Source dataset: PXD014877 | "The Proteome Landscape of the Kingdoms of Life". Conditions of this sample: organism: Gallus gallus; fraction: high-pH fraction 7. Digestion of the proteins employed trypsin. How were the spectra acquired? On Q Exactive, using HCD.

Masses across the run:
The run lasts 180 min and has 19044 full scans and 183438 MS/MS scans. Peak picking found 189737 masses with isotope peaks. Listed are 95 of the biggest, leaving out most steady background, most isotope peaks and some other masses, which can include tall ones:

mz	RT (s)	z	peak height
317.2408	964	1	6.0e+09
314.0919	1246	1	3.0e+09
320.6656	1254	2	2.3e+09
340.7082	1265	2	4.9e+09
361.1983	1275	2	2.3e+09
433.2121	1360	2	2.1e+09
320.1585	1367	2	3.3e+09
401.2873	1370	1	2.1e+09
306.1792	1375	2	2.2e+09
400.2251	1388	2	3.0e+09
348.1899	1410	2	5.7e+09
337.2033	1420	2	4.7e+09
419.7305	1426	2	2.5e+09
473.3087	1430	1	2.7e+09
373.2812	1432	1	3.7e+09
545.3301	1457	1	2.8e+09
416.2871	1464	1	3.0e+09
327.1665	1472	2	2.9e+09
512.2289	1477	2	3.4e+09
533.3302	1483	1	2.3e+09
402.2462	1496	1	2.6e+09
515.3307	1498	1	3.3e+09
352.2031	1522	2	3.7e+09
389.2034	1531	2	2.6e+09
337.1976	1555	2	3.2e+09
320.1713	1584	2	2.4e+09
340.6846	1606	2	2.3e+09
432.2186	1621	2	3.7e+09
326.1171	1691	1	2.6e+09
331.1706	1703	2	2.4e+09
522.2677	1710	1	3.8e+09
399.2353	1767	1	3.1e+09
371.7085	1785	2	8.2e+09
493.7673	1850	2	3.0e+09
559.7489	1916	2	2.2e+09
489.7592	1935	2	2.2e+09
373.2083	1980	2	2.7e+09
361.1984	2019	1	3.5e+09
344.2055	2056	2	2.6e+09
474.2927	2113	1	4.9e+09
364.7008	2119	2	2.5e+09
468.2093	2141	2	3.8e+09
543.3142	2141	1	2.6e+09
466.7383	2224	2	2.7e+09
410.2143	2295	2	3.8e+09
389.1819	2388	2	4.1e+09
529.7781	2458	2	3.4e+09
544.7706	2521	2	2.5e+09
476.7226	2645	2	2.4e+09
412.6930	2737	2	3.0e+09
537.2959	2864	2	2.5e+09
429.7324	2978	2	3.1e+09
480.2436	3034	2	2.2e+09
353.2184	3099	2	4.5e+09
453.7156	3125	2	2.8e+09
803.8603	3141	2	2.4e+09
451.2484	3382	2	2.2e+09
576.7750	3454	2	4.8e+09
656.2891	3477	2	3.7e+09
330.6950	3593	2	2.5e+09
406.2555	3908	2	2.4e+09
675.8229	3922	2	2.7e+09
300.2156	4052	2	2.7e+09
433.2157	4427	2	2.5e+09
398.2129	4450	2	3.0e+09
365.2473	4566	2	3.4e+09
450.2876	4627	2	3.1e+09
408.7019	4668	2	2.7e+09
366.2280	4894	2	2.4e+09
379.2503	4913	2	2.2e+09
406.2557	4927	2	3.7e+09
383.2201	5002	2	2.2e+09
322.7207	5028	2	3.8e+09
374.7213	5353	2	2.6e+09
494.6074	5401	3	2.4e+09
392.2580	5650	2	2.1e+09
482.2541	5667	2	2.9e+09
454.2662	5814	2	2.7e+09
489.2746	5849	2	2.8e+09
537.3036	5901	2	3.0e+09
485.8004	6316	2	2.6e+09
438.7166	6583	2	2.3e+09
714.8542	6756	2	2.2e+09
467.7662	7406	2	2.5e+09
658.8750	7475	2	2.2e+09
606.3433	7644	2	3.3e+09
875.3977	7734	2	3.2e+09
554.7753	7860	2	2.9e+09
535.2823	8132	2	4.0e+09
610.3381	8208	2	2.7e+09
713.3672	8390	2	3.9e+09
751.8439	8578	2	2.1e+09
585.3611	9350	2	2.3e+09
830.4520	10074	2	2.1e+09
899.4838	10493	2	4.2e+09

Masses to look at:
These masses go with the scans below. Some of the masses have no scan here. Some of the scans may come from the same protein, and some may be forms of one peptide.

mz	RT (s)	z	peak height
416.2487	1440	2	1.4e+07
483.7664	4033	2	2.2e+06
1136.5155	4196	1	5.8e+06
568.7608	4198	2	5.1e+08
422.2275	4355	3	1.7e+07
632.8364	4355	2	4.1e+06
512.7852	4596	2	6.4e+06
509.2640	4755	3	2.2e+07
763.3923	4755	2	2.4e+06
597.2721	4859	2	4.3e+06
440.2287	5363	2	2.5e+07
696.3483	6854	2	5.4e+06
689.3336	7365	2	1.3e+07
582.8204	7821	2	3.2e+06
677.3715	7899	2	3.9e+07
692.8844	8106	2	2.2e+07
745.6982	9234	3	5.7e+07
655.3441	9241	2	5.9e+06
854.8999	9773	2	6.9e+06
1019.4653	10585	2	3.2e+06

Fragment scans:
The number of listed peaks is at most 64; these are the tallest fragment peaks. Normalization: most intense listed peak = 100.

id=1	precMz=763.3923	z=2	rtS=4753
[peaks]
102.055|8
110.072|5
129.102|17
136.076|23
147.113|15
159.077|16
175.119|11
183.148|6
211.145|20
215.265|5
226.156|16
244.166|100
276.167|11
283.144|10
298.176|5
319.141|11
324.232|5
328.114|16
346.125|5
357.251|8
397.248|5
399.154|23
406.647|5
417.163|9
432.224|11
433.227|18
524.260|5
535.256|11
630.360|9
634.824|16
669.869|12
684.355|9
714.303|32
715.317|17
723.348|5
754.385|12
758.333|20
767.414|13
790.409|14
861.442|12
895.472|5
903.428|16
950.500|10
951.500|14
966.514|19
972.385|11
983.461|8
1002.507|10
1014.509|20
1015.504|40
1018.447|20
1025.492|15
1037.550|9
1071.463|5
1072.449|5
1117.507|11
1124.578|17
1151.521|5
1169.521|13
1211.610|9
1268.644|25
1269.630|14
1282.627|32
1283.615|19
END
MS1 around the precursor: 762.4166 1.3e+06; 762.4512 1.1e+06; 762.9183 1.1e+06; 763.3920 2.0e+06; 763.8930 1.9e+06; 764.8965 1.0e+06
What each peak is: 147.113 is y1, 244.166 is y2, 357.251 is y3, 630.360 is y5, 767.414 is y6, 895.472 is y7, 966.514 is y8, 1037.550 is y9, 1124.578 is y10, 1211.610 is y11, 1268.644 is y12, 634.824 is y12²⁺, 684.355 is y13²⁺, 159.077 is b2, 983.461 is b11, 1169.521 is b12, 1282.627 is b13, 129.102 is y1-H2O, 226.156 is y2-H2O, 1151.521 is b12-H2O, 754.385 is precursor-H2O²⁺, 524.260 is int(HSWL), 110.072 is H immonium
Putative IDs:
  TGVGSSAAQHSWLPK: 0.99
Protein: Proline rich mitotic checkpoint control factor (PRCC, A0A8V1A8N6)

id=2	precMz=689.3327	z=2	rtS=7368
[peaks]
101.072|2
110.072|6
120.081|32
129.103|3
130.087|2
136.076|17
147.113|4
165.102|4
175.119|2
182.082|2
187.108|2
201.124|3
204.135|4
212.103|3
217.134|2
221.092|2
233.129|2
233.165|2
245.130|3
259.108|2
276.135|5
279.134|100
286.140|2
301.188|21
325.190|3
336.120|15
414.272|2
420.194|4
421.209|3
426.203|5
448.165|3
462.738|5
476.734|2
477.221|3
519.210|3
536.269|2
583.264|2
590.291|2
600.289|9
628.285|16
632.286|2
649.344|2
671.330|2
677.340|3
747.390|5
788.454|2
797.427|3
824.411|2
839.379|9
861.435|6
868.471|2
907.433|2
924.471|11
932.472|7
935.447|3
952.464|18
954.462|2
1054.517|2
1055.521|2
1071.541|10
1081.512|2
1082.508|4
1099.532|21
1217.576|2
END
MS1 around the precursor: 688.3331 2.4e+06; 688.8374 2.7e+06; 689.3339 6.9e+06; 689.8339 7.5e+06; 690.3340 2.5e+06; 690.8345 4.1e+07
What each peak is: 182.082 is y1, 279.134 is y2, 426.203 is y3, 276.135 is b2, 628.285 is b5, 839.379 is b7, 420.194 is b7²⁺, 952.464 is b8, 476.734 is b8²⁺, 1099.532 is b9, 259.108 is b2-NH3, 935.447 is b8-NH3, 1082.508 is b9-NH3, 600.289 is a5, 924.471 is a8, 1071.541 is a9, 212.103 is int(PN), 217.134 is int(FP-CO), 245.130 is int(FP), 325.190 is int(PNI), 101.072 is Q immonium, 110.072 is H immonium, 120.081 is F immonium, 136.076 is Y immonium
Putative IDs:
  FQTNHPNIFPY: 0.99
Protein: 4'-phosphopantetheine phosphatase (PANK4, A0A8V0Z4N5)

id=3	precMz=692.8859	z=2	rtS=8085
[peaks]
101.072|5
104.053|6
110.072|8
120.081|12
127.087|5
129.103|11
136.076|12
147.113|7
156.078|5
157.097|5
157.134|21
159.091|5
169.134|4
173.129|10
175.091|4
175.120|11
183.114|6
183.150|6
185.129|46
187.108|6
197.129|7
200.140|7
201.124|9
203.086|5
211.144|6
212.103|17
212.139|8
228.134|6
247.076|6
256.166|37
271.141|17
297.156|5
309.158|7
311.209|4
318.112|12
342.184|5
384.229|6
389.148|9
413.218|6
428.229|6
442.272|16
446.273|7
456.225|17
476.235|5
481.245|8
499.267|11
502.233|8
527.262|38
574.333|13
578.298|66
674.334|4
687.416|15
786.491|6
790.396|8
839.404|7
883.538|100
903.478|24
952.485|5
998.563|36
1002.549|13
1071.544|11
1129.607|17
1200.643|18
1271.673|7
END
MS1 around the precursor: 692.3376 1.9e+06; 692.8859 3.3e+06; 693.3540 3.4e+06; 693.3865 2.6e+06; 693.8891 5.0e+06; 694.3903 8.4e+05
What each peak is: 175.120 is y1, 446.273 is y4, 574.333 is y5, 687.416 is y6, 786.491 is y7, 883.538 is y8, 442.272 is y8²⁺, 998.563 is y9, 1129.607 is y10, 1200.643 is y11, 1271.673 is y12, 185.129 is b2, 256.166 is b3, 502.233 is b5, 157.134 is a2, 169.134 is int(PV-CO), 175.091 is int(AM-CO), 197.129 is int(PV), 203.086 is int(AM), 247.076 is int(MD), 318.112 is int(AMD), 389.148 is int(AAMD), 101.072 is Q immonium, 104.053 is M immonium
Putative IDs:
  IAAMDPVIQSALR: 0.99
Protein: 4'-phosphopantetheine phosphatase (PANK4, A0A8V0Z4N5)
Looks chimeric with: GVNLVLNSLAEEK (2+, m/z 693.39): 147.113 is y1, 157.097 is b2, 271.141 is b3, 476.235 is y4, 790.396 is y7, 903.478 is y8, 1002.549 is y9

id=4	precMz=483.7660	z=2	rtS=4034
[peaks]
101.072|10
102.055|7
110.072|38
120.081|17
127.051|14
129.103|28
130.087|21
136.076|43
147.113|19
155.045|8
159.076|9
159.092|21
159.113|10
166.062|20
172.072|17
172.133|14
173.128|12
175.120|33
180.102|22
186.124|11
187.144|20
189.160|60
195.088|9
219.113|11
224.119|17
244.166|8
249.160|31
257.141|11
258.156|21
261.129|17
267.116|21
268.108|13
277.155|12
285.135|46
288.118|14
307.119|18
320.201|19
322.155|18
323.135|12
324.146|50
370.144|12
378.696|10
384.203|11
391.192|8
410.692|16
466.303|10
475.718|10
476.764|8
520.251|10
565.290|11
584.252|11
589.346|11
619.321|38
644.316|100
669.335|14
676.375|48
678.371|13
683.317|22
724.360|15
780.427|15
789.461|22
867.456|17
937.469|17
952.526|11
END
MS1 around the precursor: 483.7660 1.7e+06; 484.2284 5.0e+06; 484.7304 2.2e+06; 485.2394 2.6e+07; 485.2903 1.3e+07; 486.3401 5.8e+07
What each peak is: 147.113 is y1, 780.427 is y7, 867.456 is y8, 129.103 is y1-H2O, 130.087 is y1-NH3, 676.375 is y6-NH3, 159.113 is a2, 101.072 is Q immonium, 120.081 is F immonium
Putative IDs:
  VSSFLQASK: 0.90
Protein: Actin-binding protein IPP (IPP, A0A8V1A5T2)

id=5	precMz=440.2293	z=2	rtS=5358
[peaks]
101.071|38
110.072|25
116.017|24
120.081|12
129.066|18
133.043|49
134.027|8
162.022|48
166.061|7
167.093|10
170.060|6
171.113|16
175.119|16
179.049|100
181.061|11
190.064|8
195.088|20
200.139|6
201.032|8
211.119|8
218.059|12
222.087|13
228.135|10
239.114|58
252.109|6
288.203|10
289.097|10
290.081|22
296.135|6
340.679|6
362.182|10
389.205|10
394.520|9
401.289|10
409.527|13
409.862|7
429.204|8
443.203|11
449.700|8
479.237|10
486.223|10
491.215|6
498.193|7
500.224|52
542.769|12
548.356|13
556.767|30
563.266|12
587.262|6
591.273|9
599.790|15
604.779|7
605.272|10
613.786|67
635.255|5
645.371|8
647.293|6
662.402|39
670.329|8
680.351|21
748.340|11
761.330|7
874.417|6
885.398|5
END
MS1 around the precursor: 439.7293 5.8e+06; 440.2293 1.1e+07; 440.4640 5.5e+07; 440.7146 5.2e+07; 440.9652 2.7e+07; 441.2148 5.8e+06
What each peak is: 175.119 is y1, 288.203 is y2, 401.289 is y3, 548.356 is y4, 662.402 is y5, 218.059 is b2, 645.371 is y5-NH3, 190.064 is a2, 120.081 is F immonium, 133.043 is C(cam) immonium
Putative IDs:
  GC[+57.0215]NFLLR: 0.85
  something unlisted: 0.15
Protein: 4'-phosphopantetheine phosphatase (PANK4, A0A8V0Z4N5)
Looks chimeric with: THGSDHLHNLNLLQC[+57.0215] (4+, m/z 440.46): 179.049 is y1, 239.114 is b2, 296.135 is b3, 498.193 is b5, 635.255 is b6, 748.340 is b7, 885.398 is b8

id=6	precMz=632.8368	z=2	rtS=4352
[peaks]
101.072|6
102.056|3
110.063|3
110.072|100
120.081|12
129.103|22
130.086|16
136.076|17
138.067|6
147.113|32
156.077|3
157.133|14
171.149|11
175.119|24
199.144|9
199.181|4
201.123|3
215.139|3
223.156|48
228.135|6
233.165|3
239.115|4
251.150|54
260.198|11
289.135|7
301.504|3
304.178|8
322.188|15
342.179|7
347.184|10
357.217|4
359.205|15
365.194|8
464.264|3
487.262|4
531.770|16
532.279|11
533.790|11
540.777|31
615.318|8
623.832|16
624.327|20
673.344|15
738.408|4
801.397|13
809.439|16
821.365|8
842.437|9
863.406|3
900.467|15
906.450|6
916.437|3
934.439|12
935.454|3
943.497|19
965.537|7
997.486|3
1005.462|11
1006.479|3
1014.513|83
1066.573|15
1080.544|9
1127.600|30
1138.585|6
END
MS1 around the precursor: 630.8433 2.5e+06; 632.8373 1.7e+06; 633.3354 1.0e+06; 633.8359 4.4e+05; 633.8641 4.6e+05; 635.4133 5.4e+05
What each peak is: 147.113 is y1, 260.198 is y2, 842.437 is y7, 943.497 is y8, 1080.544 is y9, 540.777 is y9²⁺, 322.188 is b3, 863.406 is b7, 934.439 is b8, 1005.462 is b9, 129.103 is y1-H2O, 130.086 is y1-NH3, 531.770 is y9-H2O²⁺, 304.178 is b3-H2O, 916.437 is b8-H2O, 157.133 is a2, 906.450 is a8, 623.832 is precursor-H2O²⁺, 624.327 is precursor-NH3²⁺, 110.072 is H immonium, 136.076 is Y immonium
Putative IDs:
  AIHTNYYAALK: 0.99
Protein: 4'-phosphopantetheine phosphatase (PANK4, A0A8V0Z4N5)

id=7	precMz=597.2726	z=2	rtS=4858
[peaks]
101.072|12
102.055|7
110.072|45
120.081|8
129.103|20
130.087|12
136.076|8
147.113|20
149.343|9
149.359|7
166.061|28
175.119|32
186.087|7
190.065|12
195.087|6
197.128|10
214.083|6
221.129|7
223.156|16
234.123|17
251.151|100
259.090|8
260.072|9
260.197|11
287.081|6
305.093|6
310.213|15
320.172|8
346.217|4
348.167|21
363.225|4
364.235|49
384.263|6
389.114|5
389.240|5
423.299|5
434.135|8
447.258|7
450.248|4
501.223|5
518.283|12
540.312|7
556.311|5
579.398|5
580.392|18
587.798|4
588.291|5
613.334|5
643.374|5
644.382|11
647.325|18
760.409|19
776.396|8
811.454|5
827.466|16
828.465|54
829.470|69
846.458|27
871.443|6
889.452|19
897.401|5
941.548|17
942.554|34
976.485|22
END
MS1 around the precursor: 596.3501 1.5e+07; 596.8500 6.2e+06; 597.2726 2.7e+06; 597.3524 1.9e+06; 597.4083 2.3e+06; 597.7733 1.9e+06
What each peak is: 147.113 is y1, 260.197 is y2, 389.240 is y3, 518.283 is y4, 647.325 is y5, 760.409 is y6, 889.452 is y7, 976.485 is y8, 305.093 is b2, 434.135 is b3, 129.103 is y1-H2O, 130.087 is y1-NH3, 871.443 is y7-H2O, 287.081 is b2-H2O, 190.065 is a1, 102.055 is E immonium
Putative IDs:
  [+57.0215]-C[+57.0215]SELEEELK: 0.90
Protein: Uncharacterized protein (RCJMB04_5n23, Q5ZLJ7) (or a close relative)

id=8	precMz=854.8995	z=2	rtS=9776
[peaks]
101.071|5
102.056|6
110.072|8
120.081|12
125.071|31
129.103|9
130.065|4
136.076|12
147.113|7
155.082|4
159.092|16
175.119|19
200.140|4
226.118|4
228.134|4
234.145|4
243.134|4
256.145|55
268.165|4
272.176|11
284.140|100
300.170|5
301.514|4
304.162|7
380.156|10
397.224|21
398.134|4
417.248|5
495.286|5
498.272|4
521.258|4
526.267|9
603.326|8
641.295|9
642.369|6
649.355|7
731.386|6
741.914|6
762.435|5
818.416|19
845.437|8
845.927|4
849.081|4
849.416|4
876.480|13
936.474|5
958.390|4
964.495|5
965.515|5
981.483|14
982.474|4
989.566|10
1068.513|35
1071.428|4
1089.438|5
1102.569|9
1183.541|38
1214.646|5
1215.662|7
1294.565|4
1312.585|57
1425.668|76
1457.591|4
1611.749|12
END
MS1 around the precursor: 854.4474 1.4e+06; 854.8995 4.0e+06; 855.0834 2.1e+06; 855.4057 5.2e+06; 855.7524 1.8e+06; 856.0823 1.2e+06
What each peak is: 175.119 is y1, 304.162 is y2, 417.248 is y3, 603.326 is y4, 731.386 is y5, 818.416 is y6, 981.483 is y7, 1068.513 is y8, 1183.541 is y9, 1312.585 is y10, 1425.668 is y11, 1611.749 is y12, 284.140 is b2, 397.224 is b3, 526.267 is b4, 641.295 is b5, 1294.565 is y10-H2O, 256.145 is a2, 498.272 is a4, 243.134 is int(LE), 272.176 is int(WL-CO), 300.170 is int(WL), 101.071 is Q immonium, 102.056 is E immonium, 136.076 is Y immonium, 159.092 is W immonium
Putative IDs:
  PWLEDSYSQWLER: 0.99
Protein: 4'-phosphopantetheine phosphatase (PANK4, A0A8V0Z4N5)

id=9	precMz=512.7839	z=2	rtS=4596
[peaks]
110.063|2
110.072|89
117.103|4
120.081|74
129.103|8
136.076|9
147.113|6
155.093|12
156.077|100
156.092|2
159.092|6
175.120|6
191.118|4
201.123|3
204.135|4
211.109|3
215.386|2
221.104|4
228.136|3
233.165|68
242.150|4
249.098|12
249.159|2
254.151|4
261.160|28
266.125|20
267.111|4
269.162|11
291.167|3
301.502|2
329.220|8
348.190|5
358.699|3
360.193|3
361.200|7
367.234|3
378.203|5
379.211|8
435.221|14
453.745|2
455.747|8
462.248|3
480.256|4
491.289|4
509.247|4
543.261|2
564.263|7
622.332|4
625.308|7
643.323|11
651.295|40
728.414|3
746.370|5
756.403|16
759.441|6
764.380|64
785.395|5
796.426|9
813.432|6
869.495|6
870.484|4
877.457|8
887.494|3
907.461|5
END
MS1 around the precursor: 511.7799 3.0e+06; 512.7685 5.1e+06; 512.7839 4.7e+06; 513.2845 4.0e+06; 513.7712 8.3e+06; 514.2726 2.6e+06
What each peak is: 156.077 is y1, 269.162 is y2, 759.441 is y6, 887.494 is y7, 266.125 is b2, 379.211 is b3, 480.256 is b4, 643.323 is b5, 756.403 is b6, 869.495 is b7, 870.484 is y7-NH3, 249.098 is b2-NH3, 361.200 is b3-H2O, 462.248 is b4-H2O, 625.308 is b5-H2O, 728.414 is a6, 360.193 is int(ITY-H2O), 378.203 is int(ITY), 491.289 is int(ITYL), 110.072 is H immonium, 136.076 is Y immonium
Putative IDs:
  HQITYLIH: 0.99
Protein: Proline rich mitotic checkpoint control factor (PRCC, A0A8V1A8N6)

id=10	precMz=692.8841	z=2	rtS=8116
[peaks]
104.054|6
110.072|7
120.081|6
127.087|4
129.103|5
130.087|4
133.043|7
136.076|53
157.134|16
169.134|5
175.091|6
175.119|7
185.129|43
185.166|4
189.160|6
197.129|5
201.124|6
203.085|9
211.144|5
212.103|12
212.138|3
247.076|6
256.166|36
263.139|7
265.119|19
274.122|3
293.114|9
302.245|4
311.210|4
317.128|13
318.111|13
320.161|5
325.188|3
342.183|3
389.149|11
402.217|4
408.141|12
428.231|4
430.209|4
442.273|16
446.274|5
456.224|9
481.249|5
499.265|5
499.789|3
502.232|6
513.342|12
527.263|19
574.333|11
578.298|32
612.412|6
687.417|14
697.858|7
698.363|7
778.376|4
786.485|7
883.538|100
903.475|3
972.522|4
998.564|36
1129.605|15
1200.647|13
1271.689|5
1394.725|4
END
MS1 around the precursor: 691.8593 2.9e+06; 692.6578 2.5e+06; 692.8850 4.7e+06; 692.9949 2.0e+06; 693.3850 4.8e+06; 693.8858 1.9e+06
The same precursor as scan 3. Recurring here: that scan's y6, y7, y8, y8²⁺, y9, y10, y11 and y12.
What each peak is: 175.119 is y1, 446.274 is y4, 574.333 is y5, 687.417 is y6, 786.485 is y7, 883.538 is y8, 442.273 is y8²⁺, 998.564 is y9, 499.789 is y9²⁺, 1129.605 is y10, 1200.647 is y11, 1271.689 is y12, 185.129 is b2, 256.166 is b3, 502.232 is b5, 157.134 is a2, 169.134 is int(PV-CO), 175.091 is int(AM-CO), 197.129 is int(PV), 203.085 is int(AM), 247.076 is int(MD), 274.122 is int(AAM), 318.111 is int(AMD), 389.149 is int(AAMD), 104.054 is M immonium
Putative IDs:
  IAAMDPVIQSALR: 0.99
Protein: 4'-phosphopantetheine phosphatase (PANK4, A0A8V0Z4N5)

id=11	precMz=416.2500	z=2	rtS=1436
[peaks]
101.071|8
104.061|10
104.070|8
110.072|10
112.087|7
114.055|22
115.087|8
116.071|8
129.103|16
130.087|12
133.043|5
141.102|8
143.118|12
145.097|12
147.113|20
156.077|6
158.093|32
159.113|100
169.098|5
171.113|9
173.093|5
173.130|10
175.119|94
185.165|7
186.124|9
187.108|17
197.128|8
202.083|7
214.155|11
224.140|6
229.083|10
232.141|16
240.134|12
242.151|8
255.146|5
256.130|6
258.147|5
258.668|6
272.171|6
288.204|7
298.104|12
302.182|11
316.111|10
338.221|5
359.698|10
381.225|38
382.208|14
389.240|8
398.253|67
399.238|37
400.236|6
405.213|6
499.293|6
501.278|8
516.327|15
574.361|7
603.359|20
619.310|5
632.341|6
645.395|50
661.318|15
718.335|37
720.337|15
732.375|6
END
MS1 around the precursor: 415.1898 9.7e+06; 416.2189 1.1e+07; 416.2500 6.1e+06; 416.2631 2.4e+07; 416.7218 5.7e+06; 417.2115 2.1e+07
What each peak is: 147.113 is y1, 389.240 is y3, 574.361 is y4, 645.395 is y5, 187.108 is b2, 258.147 is b3, 129.103 is y1-H2O, 130.087 is y1-NH3, 169.098 is b2-H2O, 240.134 is b3-H2O, 159.113 is a2, 499.293 is int(AK[+57.0215]LE)
Putative IDs:
  SVAK[+57.0215]LEK: 0.85
  something unlisted: 0.15
Protein: Uncharacterized protein (RCJMB04_5n23, Q5ZLJ7) (or a close relative)

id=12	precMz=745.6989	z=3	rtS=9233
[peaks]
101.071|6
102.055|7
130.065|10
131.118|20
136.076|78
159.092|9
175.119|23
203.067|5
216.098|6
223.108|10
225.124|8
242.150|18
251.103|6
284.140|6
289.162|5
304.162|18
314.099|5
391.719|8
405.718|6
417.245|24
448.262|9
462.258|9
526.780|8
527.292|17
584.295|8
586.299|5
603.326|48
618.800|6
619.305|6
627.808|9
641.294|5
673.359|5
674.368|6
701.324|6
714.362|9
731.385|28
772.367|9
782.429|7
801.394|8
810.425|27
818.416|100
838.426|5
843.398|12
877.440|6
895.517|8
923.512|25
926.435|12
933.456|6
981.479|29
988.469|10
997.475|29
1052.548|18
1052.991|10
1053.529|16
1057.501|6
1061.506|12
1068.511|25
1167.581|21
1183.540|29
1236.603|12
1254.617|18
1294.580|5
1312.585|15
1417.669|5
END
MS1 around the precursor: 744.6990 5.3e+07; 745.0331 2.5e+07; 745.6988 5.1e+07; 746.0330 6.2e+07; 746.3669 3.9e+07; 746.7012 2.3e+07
Against scan 8, this peptide measures about 526.29 Da heavier. Recurring here: scan 8's y3, y4, y5, y6, y7, y8, y9 and y10. Shifted by that mass: that scan's b2 to 810.425 (b6 here), b3 to 923.512 (b7 here), b4 to 1052.548 (b8 here), b5 to 1167.581 (b9 here).
What each peak is: 175.119 is y1, 304.162 is y2, 417.245 is y3, 603.326 is y4, 731.385 is y5, 818.416 is y6, 981.479 is y7, 1068.511 is y8, 1183.540 is y9, 1312.585 is y10, 997.475 is y15²⁺, 1061.506 is y16²⁺, 242.150 is b2, 527.292 is b4, 810.425 is b6, 405.718 is b6²⁺, 923.512 is b7, 462.258 is b7²⁺, 1052.548 is b8, 526.780 is b8²⁺, 1167.581 is b9, 584.295 is b9²⁺, 1254.617 is b10, 627.808 is b10²⁺, 1417.669 is b11, 586.299 is y4-NH3, 714.362 is y5-NH3, 801.394 is y6-NH3, 1294.580 is y10-H2O, 988.469 is y15-H2O²⁺, 1052.991 is y16-NH3²⁺, 225.124 is b2-NH3, 1236.603 is b10-H2O, 618.800 is b10-H2O²⁺, 782.429 is a6, 895.517 is a7, 203.067 is int(DS), 216.098 is int(SQ), 223.108 is int(SY-CO), 251.103 is int(SY), 284.140 is int(PW), 641.294 is int(PWLED), 101.071 is Q immonium, 102.055 is E immonium, 136.076 is Y immonium, 159.092 is W immonium, 619.305 is b10-H2O²⁺+i
Putative IDs:
  LQERPWLEDSYSQWLER: 0.99
Protein: 4'-phosphopantetheine phosphatase (PANK4, A0A8V0Z4N5)

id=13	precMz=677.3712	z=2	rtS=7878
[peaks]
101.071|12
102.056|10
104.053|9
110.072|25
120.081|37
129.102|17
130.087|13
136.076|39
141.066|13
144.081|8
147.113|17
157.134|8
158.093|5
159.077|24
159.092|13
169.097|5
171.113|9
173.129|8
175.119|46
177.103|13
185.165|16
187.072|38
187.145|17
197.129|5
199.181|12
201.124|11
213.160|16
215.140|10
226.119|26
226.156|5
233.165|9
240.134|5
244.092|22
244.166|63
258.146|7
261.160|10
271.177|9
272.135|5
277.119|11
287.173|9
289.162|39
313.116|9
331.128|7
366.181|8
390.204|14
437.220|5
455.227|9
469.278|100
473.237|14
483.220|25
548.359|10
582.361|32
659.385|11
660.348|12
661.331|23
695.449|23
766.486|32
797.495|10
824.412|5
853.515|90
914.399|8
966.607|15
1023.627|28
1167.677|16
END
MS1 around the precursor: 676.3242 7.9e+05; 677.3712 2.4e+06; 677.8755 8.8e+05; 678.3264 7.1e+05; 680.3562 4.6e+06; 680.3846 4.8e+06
What each peak is: 147.113 is y1, 244.166 is y2, 469.278 is y4, 582.361 is y5, 695.449 is y6, 766.486 is y7, 853.515 is y8, 966.607 is y9, 1023.627 is y10, 1167.677 is y12, 187.072 is b2, 244.092 is b3, 331.128 is b4, 129.102 is y1-H2O, 130.087 is y1-NH3, 226.156 is y2-H2O, 313.116 is b4-H2O, 483.220 is b6-H2O, 159.077 is a2, 171.113 is int(GL), 173.129 is int(LS-CO), 201.124 is int(LS), 226.119 is int(PQ), 240.134 is int(SGL-H2O), 258.146 is int(SGL), 101.071 is Q immonium, 102.056 is E immonium
Putative IDs:
  GEGSGLSALLPQPK: 0.99
Protein: Proline rich mitotic checkpoint control factor (PRCC, A0A8V1A8N6)

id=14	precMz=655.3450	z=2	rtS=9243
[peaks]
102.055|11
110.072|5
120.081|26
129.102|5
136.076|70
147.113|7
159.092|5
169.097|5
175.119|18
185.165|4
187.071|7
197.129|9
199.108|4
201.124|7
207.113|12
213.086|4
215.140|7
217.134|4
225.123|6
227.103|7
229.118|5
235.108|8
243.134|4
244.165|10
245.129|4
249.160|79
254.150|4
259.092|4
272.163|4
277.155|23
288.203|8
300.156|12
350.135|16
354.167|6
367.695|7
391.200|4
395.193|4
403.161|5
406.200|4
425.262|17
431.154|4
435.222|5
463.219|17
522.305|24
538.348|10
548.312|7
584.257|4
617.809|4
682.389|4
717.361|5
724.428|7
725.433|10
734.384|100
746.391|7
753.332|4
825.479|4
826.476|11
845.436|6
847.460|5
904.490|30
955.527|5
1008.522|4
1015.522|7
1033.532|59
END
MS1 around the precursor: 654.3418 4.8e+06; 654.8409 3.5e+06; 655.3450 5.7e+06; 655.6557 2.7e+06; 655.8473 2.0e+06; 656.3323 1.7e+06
What each peak is: 175.119 is y1, 288.203 is y2, 522.305 is y4, 734.384 is y6, 367.695 is y6²⁺, 847.460 is y7, 904.490 is y8, 1033.532 is y9, 277.155 is b2, 406.200 is b3, 463.219 is b4, 717.361 is y6-NH3, 1015.522 is y9-H2O, 249.160 is a2, 435.222 is a4, 187.071 is int(EG), 201.124 is int(SL), 207.113 is int(FS-CO), 213.086 is int(PD), 215.140 is int(IE-CO), 225.123 is int(IE-H2O), 235.108 is int(FS), 243.134 is int(IE), 300.156 is int(IEG), 350.135 is int(DFS), 102.055 is E immonium, 120.081 is F immonium, 136.076 is Y immonium
Putative IDs:
  YIEGIPDFSLR: 0.99
Protein: Actin-binding protein IPP (IPP, A0A8V1A5T2)

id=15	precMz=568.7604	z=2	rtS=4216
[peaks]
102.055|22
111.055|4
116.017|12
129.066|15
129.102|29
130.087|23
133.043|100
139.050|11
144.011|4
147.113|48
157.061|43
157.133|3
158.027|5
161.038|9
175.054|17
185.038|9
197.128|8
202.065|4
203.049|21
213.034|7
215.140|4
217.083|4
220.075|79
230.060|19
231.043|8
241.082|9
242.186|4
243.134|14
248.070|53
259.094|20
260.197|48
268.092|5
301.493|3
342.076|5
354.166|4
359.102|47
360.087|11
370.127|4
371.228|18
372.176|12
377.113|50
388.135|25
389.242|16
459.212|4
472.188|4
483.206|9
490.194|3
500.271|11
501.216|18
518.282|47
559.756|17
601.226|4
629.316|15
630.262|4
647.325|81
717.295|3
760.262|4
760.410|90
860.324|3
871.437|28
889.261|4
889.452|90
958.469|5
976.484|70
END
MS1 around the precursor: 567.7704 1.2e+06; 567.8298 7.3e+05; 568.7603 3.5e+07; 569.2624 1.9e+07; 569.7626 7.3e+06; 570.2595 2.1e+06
Compared with scan 7, this peptide measures about 57.02 Da lighter. Recurring here: scan 7's y1, y2, y3, y4, y5, y6, y7 and y8. Moved by the same mass: scan 7's b2 to 248.070, b3 to 377.113.
What each peak is: 147.113 is y1, 260.197 is y2, 389.242 is y3, 518.282 is y4, 647.325 is y5, 760.410 is y6, 889.452 is y7, 976.484 is y8, 248.070 is b2, 377.113 is b3, 490.194 is b4, 129.102 is y1-H2O, 130.087 is y1-NH3, 242.186 is y2-H2O, 371.228 is y3-H2O, 500.271 is y4-H2O, 629.316 is y5-H2O, 871.437 is y7-H2O, 958.469 is y8-H2O, 230.060 is b2-H2O, 359.102 is b3-H2O, 472.188 is b4-H2O, 601.226 is b5-H2O, 133.043 is a1, 220.075 is a2, 559.756 is precursor-H2O²⁺, 215.140 is int(EL-CO), 217.083 is int(SE), 241.082 is int(EE-H2O), 243.134 is int(EL), 259.094 is int(EE), 354.166 is int(ELE-H2O), 370.127 is int(EEE-H2O), 372.176 is int(ELE), 388.135 is int(EEE), 459.212 is int(SELE), 501.216 is int(ELEE), 102.055 is E immonium
Putative IDs:
  C[+57.0215]SELEEELK: 0.99
Protein: Uncharacterized protein (RCJMB04_5n23, Q5ZLJ7) (or a close relative)

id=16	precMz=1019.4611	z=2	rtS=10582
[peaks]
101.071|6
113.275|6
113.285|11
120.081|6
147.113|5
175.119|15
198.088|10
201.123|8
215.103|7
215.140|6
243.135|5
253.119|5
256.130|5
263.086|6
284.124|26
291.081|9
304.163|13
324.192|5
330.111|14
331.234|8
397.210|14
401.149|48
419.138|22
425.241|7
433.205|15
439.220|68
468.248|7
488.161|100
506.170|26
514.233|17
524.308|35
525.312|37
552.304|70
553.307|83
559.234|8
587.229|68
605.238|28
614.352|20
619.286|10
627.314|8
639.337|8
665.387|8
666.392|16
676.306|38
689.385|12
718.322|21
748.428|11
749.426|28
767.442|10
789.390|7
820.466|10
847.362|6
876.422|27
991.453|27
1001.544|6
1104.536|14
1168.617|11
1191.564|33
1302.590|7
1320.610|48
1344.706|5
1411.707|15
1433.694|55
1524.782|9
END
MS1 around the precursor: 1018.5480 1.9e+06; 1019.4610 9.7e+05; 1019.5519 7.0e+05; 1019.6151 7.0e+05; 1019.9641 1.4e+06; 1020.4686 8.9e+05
What each peak is: 175.119 is y1, 304.163 is y2, 433.205 is y3, 619.286 is y4, 676.306 is y5, 789.390 is y6, 876.422 is y7, 991.453 is y8, 1104.536 is y9, 1191.564 is y10, 1320.610 is y11, 1433.694 is y12, 291.081 is b2, 419.138 is b3, 506.170 is b4, 605.238 is b5, 718.322 is b6, 847.362 is b7, 1302.590 is y11-H2O, 488.161 is b4-H2O, 587.229 is b5-H2O, 263.086 is a2, 201.123 is int(SL), 215.140 is int(IE-CO), 243.135 is int(IE), 101.071 is Q immonium, 120.081 is F immonium
Putative IDs:
  C[+39.9949]FQSVIESLDSLGWEER: 0.75
  something unlisted: 0.25
Protein: 4'-phosphopantetheine phosphatase (PANK4, A0A8V0Z4N5), if the peptide is right

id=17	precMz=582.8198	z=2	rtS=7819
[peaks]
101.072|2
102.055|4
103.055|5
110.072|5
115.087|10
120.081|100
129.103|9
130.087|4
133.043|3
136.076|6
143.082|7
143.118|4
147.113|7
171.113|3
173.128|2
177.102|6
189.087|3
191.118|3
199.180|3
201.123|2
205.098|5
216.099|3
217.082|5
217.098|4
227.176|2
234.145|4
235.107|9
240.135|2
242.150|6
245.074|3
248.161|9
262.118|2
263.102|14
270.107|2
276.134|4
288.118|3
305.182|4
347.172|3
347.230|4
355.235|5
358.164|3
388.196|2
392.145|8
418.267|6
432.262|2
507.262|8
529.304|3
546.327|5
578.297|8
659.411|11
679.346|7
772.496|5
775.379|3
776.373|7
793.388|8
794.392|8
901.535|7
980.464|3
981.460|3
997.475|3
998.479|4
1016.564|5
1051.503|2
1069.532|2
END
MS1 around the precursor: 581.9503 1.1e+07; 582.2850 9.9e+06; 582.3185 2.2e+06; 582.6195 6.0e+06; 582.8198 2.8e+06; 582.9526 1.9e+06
What each peak is: 147.113 is y1, 234.145 is y2, 305.182 is y3, 418.267 is y4, 546.327 is y5, 659.411 is y6, 772.496 is y7, 901.535 is y8, 1016.564 is y9, 263.102 is b2, 392.145 is b3, 129.103 is y1-H2O, 130.087 is y1-NH3, 529.304 is y5-NH3, 235.107 is a2, 199.180 is int(LL-CO), 227.176 is int(LL), 242.150 is int(LQ), 355.235 is int(LLQ), 358.164 is int(DEL), 101.072 is Q immonium, 102.055 is E immonium, 120.081 is F immonium
Putative IDs:
  FDELLQLASK as its M+1 isotope: 0.99
Protein: 4'-phosphopantetheine phosphatase (PANK4, A0A8V0Z4N5)

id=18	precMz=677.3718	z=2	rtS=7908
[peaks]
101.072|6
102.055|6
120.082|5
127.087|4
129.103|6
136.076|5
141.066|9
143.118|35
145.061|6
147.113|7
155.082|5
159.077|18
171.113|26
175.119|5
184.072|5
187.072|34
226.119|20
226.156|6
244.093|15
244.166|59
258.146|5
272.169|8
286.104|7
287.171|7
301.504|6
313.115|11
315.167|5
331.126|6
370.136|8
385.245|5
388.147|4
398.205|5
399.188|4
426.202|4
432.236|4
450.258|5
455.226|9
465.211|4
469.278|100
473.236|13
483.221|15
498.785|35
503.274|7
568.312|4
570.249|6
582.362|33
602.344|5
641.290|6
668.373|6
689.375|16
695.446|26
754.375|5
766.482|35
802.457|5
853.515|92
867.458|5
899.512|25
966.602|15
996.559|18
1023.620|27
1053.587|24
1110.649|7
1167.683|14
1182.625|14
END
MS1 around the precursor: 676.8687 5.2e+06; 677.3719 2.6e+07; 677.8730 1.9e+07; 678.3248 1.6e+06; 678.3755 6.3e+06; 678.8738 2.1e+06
The same precursor as scan 13. Recurring here: scan 13's y4, y5, y6, y7, y8, y9, y10 and y12.
What each peak is: 147.113 is y1, 244.166 is y2, 469.278 is y4, 582.362 is y5, 695.446 is y6, 766.482 is y7, 853.515 is y8, 966.602 is y9, 1023.620 is y10, 1110.649 is y11, 1167.683 is y12, 187.072 is b2, 244.093 is b3, 331.126 is b4, 388.147 is b5, 129.103 is y1-H2O, 226.156 is y2-H2O, 313.115 is b4-H2O, 370.136 is b5-H2O, 483.221 is b6-H2O, 570.249 is b7-H2O, 641.290 is b8-H2O, 754.375 is b9-H2O, 867.458 is b10-H2O, 159.077 is a2, 668.373 is precursor-H2O²⁺, 145.061 is int(GS), 226.119 is int(PQ), 258.146 is int(SGL), 315.167 is int(GSGL), 385.245 is int(LSAL), 101.072 is Q immonium, 102.055 is E immonium
Putative IDs:
  GEGSGLSALLPQPK: 0.99
Protein: Proline rich mitotic checkpoint control factor (PRCC, A0A8V1A8N6)
Looks chimeric with: AVEGPPLSVAWAR (2+, m/z 676.87): 171.113 is b2, 175.119 is y1, 432.236 is y3, 503.274 is y4, 602.344 is y5, 689.375 is y6, 802.457 is y7, 899.512 is y8, 996.559 is y9, 1053.587 is y10, 1182.625 is y11

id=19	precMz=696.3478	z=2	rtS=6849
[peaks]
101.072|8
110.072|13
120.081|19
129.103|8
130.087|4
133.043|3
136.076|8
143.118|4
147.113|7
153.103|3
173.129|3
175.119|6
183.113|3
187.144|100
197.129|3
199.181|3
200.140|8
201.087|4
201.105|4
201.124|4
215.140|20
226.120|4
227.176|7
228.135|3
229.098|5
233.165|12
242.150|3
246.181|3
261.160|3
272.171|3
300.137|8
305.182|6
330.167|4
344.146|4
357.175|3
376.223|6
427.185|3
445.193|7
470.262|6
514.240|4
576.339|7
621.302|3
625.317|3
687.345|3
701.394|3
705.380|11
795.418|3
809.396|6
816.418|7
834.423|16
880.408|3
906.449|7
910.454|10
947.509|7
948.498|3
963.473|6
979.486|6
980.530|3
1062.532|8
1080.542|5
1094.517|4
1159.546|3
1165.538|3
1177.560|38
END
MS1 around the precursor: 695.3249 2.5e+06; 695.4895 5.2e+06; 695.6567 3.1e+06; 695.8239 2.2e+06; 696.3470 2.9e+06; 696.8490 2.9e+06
What each peak is: 147.113 is y1, 305.182 is y3, 376.223 is y4, 576.339 is y6, 705.380 is y7, 834.423 is y8, 947.509 is y9, 1062.532 is y10, 1177.560 is y11, 215.140 is b2, 330.167 is b3, 445.193 is b4, 129.103 is y1-H2O, 130.087 is y1-NH3, 200.140 is y2-H2O, 201.124 is y2-NH3, 816.418 is y8-H2O, 1159.546 is y11-H2O, 197.129 is b2-H2O, 427.185 is b4-H2O, 187.144 is a2, 687.345 is precursor-H2O²⁺, 344.146 is int(IDD)
Putative IDs:
  TIDDLEESLASAK: 0.99
Protein: a variant or close relative of Uncharacterized protein (RCJMB04_5n23, Q5ZLJ7)

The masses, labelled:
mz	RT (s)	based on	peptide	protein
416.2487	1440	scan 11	SVAK[+57.0215]LEK	Uncharacterized protein (Q5ZLJ7) (or a close relative)
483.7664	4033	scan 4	VSSFLQASK	IPP
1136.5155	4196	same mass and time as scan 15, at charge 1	C[+57.0215]SELEEELK	Uncharacterized protein (Q5ZLJ7) (or a close relative)
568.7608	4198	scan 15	C[+57.0215]SELEEELK	Uncharacterized protein (Q5ZLJ7) (or a close relative)
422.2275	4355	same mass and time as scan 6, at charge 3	AIHTNYYAALK	PANK4
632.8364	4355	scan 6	AIHTNYYAALK	PANK4
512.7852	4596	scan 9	HQITYLIH	PRCC
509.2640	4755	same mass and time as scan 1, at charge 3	TGVGSSAAQHSWLPK	PRCC
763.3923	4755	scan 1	TGVGSSAAQHSWLPK	PRCC
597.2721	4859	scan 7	[+57.0215]-C[+57.0215]SELEEELK	Uncharacterized protein (Q5ZLJ7) (or a close relative)
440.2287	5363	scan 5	GC[+57.0215]NFLLR	PANK4
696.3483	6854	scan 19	TIDDLEESLASAK	a variant or close relative of Uncharacterized protein (Q5ZLJ7)
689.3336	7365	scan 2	FQTNHPNIFPY	PANK4
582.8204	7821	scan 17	FDELLQLASK as its M+1 isotope	PANK4
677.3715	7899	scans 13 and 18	GEGSGLSALLPQPK	PRCC
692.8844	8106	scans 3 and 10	IAAMDPVIQSALR	PANK4
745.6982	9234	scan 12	LQERPWLEDSYSQWLER	PANK4
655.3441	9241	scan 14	YIEGIPDFSLR	IPP
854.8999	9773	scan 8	PWLEDSYSQWLER	PANK4
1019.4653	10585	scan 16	C[+39.9949]FQSVIESLDSLGWEER (uncertain)	PANK4, if the peptide is right

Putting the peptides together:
- Scans 1, 9, 13 and 18: 3 peptides of Proline rich mitotic checkpoint control factor (PRCC, A0A8V1A8N6). These scans cover residues 143-156, 294-308 and 429-436 of its 465 residues.
- Scans 2, 3, 5, 6, 8, 10, 12 and 17: 7 peptides of 4'-phosphopantetheine phosphatase (PANK4, A0A8V0Z4N5). These scans cover residues 170-176, 195-205, 251-260, 609-625, 689-701 and 746-756 of its 790 residues. Scan 16 may belong here too.
- Scans 4 and 14: 2 peptides of Actin-binding protein IPP (IPP, A0A8V1A5T2). These scans cover residues 238-248 and 270-278 of its 583 residues.
- Scans 7, 11, 15 and 19: 3 peptides of Uncharacterized protein (RCJMB04_5n23, Q5ZLJ7) or of its close relatives.